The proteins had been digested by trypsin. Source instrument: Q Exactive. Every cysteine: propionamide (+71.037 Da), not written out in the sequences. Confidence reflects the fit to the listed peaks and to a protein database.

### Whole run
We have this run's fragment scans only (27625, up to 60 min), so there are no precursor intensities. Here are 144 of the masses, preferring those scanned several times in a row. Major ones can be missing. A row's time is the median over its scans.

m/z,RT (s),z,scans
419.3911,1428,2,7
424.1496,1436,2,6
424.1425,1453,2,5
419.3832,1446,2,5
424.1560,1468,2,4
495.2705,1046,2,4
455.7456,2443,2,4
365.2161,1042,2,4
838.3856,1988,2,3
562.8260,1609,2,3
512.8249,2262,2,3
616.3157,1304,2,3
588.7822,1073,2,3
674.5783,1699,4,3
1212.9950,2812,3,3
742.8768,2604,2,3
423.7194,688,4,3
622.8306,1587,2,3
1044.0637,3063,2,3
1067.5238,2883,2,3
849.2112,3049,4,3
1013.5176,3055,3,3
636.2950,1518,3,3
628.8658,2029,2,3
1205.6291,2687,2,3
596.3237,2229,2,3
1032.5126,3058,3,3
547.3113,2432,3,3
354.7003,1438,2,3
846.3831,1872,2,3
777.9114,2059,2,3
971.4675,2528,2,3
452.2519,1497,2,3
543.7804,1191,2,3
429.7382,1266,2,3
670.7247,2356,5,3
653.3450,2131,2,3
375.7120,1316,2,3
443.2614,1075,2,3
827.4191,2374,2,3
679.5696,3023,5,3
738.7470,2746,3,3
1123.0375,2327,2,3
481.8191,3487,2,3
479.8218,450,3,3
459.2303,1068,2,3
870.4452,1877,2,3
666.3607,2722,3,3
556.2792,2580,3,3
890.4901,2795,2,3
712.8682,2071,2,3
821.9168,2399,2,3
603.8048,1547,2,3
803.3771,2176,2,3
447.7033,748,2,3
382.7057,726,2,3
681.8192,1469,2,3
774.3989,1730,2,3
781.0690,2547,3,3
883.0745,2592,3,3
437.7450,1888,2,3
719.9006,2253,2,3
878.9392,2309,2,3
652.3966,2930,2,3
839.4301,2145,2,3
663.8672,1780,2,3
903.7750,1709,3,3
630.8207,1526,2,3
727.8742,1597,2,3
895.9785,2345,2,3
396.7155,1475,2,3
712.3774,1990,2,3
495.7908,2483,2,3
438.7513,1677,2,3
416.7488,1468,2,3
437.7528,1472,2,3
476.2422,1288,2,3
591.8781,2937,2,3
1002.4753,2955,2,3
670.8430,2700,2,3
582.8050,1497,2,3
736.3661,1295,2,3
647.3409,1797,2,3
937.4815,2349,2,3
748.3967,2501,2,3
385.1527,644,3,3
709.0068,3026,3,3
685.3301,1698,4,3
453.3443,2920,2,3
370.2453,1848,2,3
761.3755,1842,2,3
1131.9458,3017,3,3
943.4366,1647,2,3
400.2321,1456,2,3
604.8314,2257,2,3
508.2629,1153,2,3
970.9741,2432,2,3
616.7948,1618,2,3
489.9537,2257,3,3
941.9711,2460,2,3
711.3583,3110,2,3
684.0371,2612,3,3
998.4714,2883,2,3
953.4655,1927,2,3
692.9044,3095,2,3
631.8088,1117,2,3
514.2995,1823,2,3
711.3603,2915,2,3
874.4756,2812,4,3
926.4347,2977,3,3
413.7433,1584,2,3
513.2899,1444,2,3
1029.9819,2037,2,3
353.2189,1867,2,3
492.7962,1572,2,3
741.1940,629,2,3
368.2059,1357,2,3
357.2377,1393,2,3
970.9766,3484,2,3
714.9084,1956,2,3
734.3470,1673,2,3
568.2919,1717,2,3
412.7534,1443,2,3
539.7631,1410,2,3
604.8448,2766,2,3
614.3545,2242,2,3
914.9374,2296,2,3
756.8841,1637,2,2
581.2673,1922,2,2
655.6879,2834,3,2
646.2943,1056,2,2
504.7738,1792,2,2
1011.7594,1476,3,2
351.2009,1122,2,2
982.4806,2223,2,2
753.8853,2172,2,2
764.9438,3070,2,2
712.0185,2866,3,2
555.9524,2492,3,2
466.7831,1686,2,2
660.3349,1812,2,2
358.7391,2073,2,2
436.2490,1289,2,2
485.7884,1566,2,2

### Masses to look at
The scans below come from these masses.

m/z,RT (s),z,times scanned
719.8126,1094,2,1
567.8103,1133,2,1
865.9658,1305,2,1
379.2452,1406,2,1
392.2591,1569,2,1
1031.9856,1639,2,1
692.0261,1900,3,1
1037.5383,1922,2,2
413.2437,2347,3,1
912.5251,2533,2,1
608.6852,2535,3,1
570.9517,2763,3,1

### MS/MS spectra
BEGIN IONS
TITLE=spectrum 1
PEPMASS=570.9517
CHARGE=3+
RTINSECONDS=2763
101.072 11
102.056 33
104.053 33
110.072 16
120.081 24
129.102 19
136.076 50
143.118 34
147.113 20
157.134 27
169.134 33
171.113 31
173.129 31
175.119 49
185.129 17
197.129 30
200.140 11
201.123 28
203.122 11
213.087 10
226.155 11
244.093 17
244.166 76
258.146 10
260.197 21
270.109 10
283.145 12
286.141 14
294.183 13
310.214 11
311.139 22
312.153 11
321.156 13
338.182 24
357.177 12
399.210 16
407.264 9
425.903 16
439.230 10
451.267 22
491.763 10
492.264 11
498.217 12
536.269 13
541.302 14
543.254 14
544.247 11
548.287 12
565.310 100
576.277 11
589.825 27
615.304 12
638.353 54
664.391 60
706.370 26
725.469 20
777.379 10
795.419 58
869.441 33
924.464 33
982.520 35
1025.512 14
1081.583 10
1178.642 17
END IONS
Proposed sequence: VASLEDATEMVNLYR [almost certain]
Peak identities: E immonium = 102.06; M immonium = 104.05; Y immonium = 136.08; a2 = 143.12; b2 = 171.11; y1 = 175.12; b3 = 258.15; y2-NH3 = 321.16; y2 = 338.18; y3 = 451.27; y4-NH3 = 548.29; y4 = 565.31; b6 = 615.30; y6 = 795.42; y7 = 924.46; y8 = 1025.51

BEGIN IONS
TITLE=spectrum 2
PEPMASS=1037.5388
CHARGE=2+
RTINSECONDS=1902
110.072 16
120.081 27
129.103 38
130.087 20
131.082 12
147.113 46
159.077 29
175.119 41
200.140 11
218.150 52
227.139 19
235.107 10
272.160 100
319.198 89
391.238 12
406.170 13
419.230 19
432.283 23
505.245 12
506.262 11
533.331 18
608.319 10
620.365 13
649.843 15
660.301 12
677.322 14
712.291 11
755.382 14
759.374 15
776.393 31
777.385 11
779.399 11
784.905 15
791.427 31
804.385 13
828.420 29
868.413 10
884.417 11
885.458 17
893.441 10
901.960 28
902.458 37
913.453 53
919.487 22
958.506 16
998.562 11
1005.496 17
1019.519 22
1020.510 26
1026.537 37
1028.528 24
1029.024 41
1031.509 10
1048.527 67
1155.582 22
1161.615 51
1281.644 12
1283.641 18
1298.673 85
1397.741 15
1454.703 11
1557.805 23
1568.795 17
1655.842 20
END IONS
Proposed sequence: SALFSGNVHIEQGNSTLTAK [almost certain]
Peak identities: H immonium = 110.07; F immonium = 120.08; y1-H2O = 129.10; y1-NH3 = 130.09; a2 = 131.08; y1 = 147.11; b2 = 159.08; y2-H2O = 200.14; y2 = 218.15; internal FS = 235.11; b3 = 272.16; y3 = 319.20; a4 = 391.24; internal FSGN = 406.17; b4 = 419.23; y4 = 432.28; b5 = 506.26; y5 = 533.33; y6 = 620.37; y12^2 = 649.84; b7-NH3 = 660.30; b7 = 677.32; b8-NH3 = 759.37; b8 = 776.39; y15^2 = 784.91; y8 = 791.43; y16^2 = 828.42; a9 = 885.46; y17-NH3^2 = 893.44; y17^2 = 901.96; y9-NH3 = 902.46; b9 = 913.45; y9 = 919.49; y18^2 = 958.51; b10 = 1026.54; precursor-H2O^2 = 1028.53; precursor-NH3^2 = 1029.02; y10-NH3 = 1031.51; y10 = 1048.53; b11 = 1155.58; y11 = 1161.62; y12-NH3 = 1281.64; b12 = 1283.64; y12 = 1298.67; y13 = 1397.74; b14 = 1454.70; y15 = 1568.80; y16 = 1655.84

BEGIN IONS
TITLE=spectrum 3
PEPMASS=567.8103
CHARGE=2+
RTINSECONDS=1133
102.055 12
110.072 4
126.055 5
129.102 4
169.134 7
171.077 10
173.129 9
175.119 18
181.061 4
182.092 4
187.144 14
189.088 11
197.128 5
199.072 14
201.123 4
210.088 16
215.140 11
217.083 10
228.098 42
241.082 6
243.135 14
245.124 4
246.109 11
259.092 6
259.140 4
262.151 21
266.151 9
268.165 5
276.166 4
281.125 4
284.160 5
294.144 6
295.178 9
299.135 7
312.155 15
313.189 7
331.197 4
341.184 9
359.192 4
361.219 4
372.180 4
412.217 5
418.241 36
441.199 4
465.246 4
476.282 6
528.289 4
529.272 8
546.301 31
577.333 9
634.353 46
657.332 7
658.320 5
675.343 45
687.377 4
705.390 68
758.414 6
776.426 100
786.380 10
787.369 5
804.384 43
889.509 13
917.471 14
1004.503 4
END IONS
Proposed sequence: GSTIAAGTTVTR [almost certain]
Peak identities: internal ST-H2O = 171.08; internal TV-CO = 173.13; y1 = 175.12; internal TI-CO = 187.14; internal ST = 189.09; internal TI-H2O = 197.13; internal TV = 201.12; internal TI = 215.14; b3-H2O = 228.10; b3 = 246.11; y2-NH3 = 259.14; y2 = 276.17; internal IAAG = 313.19; a4 = 331.20; b4-H2O = 341.18; b4 = 359.19; b5-H2O = 412.22; y4 = 476.28; y5 = 577.33; y6 = 634.35; y7-H2O = 687.38; y7 = 705.39; y8-H2O = 758.41; y8 = 776.43; y9 = 889.51

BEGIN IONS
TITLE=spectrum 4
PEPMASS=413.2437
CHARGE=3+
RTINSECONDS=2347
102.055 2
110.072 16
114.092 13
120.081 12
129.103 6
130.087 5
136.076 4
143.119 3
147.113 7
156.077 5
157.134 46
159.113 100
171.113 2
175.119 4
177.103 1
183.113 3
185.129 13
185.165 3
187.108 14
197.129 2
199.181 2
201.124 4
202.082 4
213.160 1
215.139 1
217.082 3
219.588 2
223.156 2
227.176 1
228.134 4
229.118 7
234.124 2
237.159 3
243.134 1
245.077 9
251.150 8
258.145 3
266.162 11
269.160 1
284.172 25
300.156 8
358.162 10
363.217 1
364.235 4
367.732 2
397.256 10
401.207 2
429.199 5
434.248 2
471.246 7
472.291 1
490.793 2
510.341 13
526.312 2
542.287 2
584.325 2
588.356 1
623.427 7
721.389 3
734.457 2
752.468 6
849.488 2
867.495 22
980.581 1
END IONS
Proposed sequence: SVALDEILLHK [almost certain]
Peak identities: E immonium = 102.06; H immonium = 110.07; y1-H2O = 129.10; y1-NH3 = 130.09; internal VA-CO = 143.12; y1 = 147.11; internal AL-CO = 157.13; a2 = 159.11; internal VA = 171.11; internal AL = 185.13; b2 = 187.11; internal IL-CO = 199.18; internal LD-CO = 201.12; internal EI-CO = 215.14; internal DE-CO = 217.08; internal LH-CO = 223.16; internal IL = 227.18; internal LD = 229.12; internal EI = 243.13; internal DE = 245.08; internal LH = 251.15; b3 = 258.15; y2-H2O = 266.16; y2 = 284.17; internal ALD = 300.16; internal LDE = 358.16; internal LLH = 364.24; y6-H2O^2 = 367.73; y3 = 397.26; internal ALDE = 429.20; y7^2 = 434.25; internal LDEI = 471.25; y8^2 = 490.79; y4 = 510.34; y9^2 = 526.31; y5 = 623.43; y6-H2O = 734.46; y6 = 752.47; y7-H2O = 849.49; y7 = 867.50; y8 = 980.58

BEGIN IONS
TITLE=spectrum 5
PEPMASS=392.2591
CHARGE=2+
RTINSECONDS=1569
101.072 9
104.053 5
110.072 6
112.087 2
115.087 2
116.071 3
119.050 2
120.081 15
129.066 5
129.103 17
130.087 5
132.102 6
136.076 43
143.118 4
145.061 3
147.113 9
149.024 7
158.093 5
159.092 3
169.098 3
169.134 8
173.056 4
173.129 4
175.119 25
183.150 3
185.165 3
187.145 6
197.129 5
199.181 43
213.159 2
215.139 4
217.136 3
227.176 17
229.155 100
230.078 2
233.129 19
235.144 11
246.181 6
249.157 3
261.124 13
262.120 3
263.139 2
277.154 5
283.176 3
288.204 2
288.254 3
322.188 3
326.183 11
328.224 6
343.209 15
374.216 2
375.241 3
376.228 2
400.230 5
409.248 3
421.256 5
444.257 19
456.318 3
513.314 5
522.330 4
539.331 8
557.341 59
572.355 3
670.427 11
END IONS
Proposed sequence: LLLTPAR [highly likely]
Peak identities: R-NH3 immonium = 112.09; y1-NH3 = 158.09; y1 = 175.12; a2 = 199.18; b2 = 227.18; y3-NH3 = 326.18; internal LLT = 328.22; y3 = 343.21; y4 = 444.26; y5-H2O = 539.33; y5 = 557.34; y6 = 670.43

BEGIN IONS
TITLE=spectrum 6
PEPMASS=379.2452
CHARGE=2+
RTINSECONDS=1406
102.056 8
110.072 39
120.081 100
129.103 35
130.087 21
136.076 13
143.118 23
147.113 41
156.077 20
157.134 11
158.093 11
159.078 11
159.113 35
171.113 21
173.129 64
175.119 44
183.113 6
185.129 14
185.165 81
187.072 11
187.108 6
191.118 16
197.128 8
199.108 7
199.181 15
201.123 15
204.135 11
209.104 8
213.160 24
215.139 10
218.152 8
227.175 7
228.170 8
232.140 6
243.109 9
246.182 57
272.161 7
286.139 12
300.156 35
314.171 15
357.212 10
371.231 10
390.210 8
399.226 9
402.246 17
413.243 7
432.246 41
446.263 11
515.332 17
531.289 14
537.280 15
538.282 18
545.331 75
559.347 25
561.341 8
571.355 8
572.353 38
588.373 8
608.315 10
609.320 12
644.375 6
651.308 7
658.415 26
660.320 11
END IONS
Proposed sequence: VLIGEVK [almost certain]
Peak identities: E immonium = 102.06; y1-H2O = 129.10; y1-NH3 = 130.09; y1 = 147.11; a2 = 185.17; b2 = 213.16; y2-H2O = 228.17; y2 = 246.18; internal GEV = 286.14; internal IGE = 300.16; y3-H2O = 357.21; internal IGEV = 399.23; internal LIGE = 413.24; y4 = 432.25; y5 = 545.33; y6 = 658.42

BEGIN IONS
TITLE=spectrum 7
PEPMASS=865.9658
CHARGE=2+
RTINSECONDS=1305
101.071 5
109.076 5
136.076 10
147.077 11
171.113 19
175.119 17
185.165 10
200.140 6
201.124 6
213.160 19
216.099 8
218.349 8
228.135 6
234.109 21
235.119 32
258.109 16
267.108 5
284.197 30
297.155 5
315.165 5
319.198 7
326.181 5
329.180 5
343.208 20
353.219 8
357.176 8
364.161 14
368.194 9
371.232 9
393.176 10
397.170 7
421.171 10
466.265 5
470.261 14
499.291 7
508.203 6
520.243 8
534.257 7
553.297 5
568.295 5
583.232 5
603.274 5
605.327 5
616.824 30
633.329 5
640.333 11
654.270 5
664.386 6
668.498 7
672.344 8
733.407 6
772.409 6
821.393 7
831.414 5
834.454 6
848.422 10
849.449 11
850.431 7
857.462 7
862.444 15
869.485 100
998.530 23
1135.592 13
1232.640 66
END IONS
Proposed sequence: VALSQPHEPGATTVPAR [almost certain]
Peak identities: Q immonium = 101.07; b2 = 171.11; y1 = 175.12; internal LS = 201.12; internal SQ = 216.10; internal PH = 235.12; internal HE = 267.11; b3 = 284.20; y3-NH3 = 326.18; internal LSQ = 329.18; y3 = 343.21; b4-H2O = 353.22; internal PHE = 364.16; b4 = 371.23; b5 = 499.29; y11^2 = 568.30; y12^2 = 616.82; y13-NH3^2 = 672.34; b7 = 733.41; b8 = 862.44; y9 = 869.49; y10 = 998.53; y11 = 1135.59; y12 = 1232.64

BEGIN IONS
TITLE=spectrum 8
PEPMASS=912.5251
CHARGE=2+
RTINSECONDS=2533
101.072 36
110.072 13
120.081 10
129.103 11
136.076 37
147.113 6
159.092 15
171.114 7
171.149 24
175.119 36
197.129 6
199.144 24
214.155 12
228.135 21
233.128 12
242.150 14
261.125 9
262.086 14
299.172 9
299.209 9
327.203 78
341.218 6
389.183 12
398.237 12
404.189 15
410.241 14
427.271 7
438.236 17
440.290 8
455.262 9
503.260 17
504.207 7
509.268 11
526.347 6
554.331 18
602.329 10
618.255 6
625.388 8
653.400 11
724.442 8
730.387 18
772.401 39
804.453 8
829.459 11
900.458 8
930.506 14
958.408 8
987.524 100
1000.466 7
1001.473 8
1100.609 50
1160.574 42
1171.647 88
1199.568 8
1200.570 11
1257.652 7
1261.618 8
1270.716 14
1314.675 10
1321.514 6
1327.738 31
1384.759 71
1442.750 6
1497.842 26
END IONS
Proposed sequence: VVQLGGVALGTVQVVNDR [almost certain]
Peak identities: Q immonium = 101.07; internal LG = 171.11; a2 = 171.15; y1 = 175.12; b2 = 199.14; internal QL-CO = 214.16; internal VQ = 228.14; internal QL = 242.15; internal QLG = 299.17; a3 = 299.21; b3 = 327.20; internal VQL = 341.22; y3 = 404.19; b4 = 440.29; y4 = 503.26; b6 = 554.33; y5 = 602.33; b7 = 653.40; b8 = 724.44; y6 = 730.39; y16-H2O^2 = 804.45; y7 = 829.46; y8 = 930.51; y9 = 987.52; y10 = 1100.61; y11 = 1171.65; y12 = 1270.72; y13 = 1327.74; y14 = 1384.76; y15 = 1497.84

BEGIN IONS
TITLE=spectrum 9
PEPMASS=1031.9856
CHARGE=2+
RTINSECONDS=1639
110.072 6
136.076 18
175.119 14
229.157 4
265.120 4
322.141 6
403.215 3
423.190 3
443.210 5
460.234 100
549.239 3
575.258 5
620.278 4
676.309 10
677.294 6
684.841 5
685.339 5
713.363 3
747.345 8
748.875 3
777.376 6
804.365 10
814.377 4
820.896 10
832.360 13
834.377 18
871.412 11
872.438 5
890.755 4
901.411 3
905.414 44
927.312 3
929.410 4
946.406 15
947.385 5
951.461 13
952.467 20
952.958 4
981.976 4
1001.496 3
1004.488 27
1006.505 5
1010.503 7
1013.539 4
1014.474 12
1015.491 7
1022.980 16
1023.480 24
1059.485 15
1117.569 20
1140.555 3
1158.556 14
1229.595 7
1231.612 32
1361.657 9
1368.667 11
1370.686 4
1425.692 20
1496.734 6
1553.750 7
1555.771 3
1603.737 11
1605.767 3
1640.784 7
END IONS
Proposed sequence: TGYTSGAGHNLVASATDGPMR [almost certain]
Peak identities: H immonium = 110.07; Y immonium = 136.08; y1 = 175.12; internal YT = 265.12; b3 = 322.14; y3 = 403.22; b4 = 423.19; y4-NH3 = 443.21; y4 = 460.23; b6-H2O = 549.24; y5 = 575.26; y6 = 676.31; b8-H2O = 677.29; y13^2 = 684.84; b15-H2O^2 = 685.34; y7 = 747.35; y15^2 = 748.88; y16^2 = 777.38; a9 = 804.37; y17^2 = 820.90; b9 = 832.36; y8 = 834.38; y18^2 = 871.41; y9 = 905.41; b10 = 946.41; y19^2 = 952.96; y10 = 1004.49; precursor-H2O^2 = 1022.98; precursor-NH3^2 = 1023.48; b11 = 1059.49; y11 = 1117.57; b12-H2O = 1140.56; b12 = 1158.56; b13 = 1229.60; y12 = 1231.61; y13 = 1368.67; y14 = 1425.69; y15 = 1496.73; y16 = 1553.75; b17 = 1603.74; y17 = 1640.78

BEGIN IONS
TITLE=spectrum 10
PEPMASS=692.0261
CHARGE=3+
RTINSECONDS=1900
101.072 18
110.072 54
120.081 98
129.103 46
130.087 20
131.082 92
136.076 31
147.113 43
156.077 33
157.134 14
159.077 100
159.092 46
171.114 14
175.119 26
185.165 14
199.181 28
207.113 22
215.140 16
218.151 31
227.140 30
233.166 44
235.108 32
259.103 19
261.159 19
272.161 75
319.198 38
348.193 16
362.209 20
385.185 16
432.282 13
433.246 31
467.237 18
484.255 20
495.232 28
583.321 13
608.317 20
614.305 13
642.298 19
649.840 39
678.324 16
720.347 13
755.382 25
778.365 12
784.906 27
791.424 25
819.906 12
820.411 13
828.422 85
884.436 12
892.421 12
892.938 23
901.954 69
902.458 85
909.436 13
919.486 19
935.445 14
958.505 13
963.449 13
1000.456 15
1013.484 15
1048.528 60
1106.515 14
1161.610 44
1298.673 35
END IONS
The same neutral mass as scan 2, in a different charge state and at about the same time. The peaks in common include that scan's y10, y11, y12, y12^2, y15^2, y16^2, y17^2 and y18^2.
Proposed sequence: SALFSGNVHIEQGNSTLTAK [almost certain]
Peak identities: Q immonium = 101.07; H immonium = 110.07; F immonium = 120.08; y1-H2O = 129.10; y1-NH3 = 130.09; a2 = 131.08; y1 = 147.11; b2 = 159.08; internal FS-CO = 207.11; internal TL = 215.14; y2 = 218.15; internal LF-CO = 233.17; internal FS = 235.11; internal SGN = 259.10; internal LF = 261.16; b3 = 272.16; y3 = 319.20; internal LFS = 348.19; y4 = 432.28; y12^2 = 649.84; y15^2 = 784.91; y8 = 791.42; y16-NH3^2 = 819.91; y16-NH3^2 13C = 820.41; y16^2 = 828.42; y17^2 = 901.95; y9-NH3 = 902.46; y9 = 919.49; y18^2 = 958.51; y10 = 1048.53; y11 = 1161.61; y12 = 1298.67

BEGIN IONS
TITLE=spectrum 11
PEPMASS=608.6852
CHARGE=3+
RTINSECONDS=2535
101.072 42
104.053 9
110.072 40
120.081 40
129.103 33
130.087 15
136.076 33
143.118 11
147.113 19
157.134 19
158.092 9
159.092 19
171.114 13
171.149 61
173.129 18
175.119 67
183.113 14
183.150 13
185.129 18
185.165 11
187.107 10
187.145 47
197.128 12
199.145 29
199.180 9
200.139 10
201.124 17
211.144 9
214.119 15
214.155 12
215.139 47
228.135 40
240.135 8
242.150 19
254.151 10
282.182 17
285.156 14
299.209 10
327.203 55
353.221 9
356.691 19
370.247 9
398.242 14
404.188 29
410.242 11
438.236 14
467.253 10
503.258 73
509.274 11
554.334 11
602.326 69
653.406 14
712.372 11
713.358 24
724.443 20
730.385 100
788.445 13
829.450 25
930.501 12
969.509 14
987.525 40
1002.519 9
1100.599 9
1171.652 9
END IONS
The same neutral mass as scan 8, at another charge and at about the same time. The peaks in common include scan 8's y4, y5, y6, y7, y8, y9, y10 and y11.
Proposed sequence: VVQLGGVALGTVQVVNDR [almost certain]
Peak identities: Q immonium = 101.07; internal LG-CO = 143.12; internal AL-CO = 157.13; y1-NH3 = 158.09; internal LG = 171.11; a2 = 171.15; internal TV-CO = 173.13; y1 = 175.12; internal TV-H2O = 183.11; internal AL = 185.13; b2 = 199.15; internal VQ-CO = 200.14; internal TV = 201.12; internal VN = 214.12; internal QL-CO = 214.16; internal VQ = 228.14; internal QL = 242.15; internal GGVA = 285.16; a3 = 299.21; b3 = 327.20; y6-H2O^2 = 356.69; internal VQLG = 398.24; y3 = 404.19; y4 = 503.26; b6 = 554.33; y5 = 602.33; b7 = 653.41; y6-H2O = 712.37; y6-NH3 = 713.36; b8 = 724.44; y6 = 730.39; y7 = 829.45; y8 = 930.50; y9-H2O = 969.51; y9 = 987.53; y10 = 1100.60; y11 = 1171.65

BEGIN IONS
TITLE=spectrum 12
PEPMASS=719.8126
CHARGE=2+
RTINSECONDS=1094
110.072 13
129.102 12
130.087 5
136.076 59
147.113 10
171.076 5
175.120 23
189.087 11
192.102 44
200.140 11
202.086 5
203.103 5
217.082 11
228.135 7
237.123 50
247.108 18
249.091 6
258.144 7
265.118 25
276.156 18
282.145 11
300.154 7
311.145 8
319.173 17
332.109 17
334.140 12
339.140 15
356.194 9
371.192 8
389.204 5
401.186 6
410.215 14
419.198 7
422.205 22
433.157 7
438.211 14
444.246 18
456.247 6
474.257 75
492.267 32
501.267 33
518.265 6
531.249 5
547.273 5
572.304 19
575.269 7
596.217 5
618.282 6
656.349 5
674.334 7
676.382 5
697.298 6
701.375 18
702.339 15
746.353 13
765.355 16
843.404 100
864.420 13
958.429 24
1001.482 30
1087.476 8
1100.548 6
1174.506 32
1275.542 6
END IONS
Proposed sequence: YTSEDPCAGPAEK [almost certain]
Peak identities: y1-H2O = 129.10; y1-NH3 = 130.09; Y immonium = 136.08; y1 = 147.11; internal TS-H2O = 171.08; internal TS = 189.09; internal SE = 217.08; a2 = 237.12; b2-H2O = 247.11; y2-H2O = 258.14; b2 = 265.12; y2 = 276.16; internal SED = 332.11; b3-H2O = 334.14; y8^2 = 422.21; internal TSED = 433.16; y4 = 444.25; y5 = 501.27; y6 = 572.30; b5 = 596.22; y7 = 746.35; y8 = 843.40; y9 = 958.43; y10 = 1087.48; y11 = 1174.51; y12 = 1275.54

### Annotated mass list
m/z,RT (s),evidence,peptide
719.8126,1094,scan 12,YTSEDPCAGPAEK
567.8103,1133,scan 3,GSTIAAGTTVTR
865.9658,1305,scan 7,VALSQPHEPGATTVPAR
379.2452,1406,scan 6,VLIGEVK
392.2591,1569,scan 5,LLLTPAR
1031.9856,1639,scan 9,TGYTSGAGHNLVASATDGPMR
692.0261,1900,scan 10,SALFSGNVHIEQGNSTLTAK
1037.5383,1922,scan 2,SALFSGNVHIEQGNSTLTAK
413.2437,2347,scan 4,SVALDEILLHK
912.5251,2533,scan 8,VVQLGGVALGTVQVVNDR
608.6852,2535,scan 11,VVQLGGVALGTVQVVNDR
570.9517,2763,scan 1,VASLEDATEMVNLYR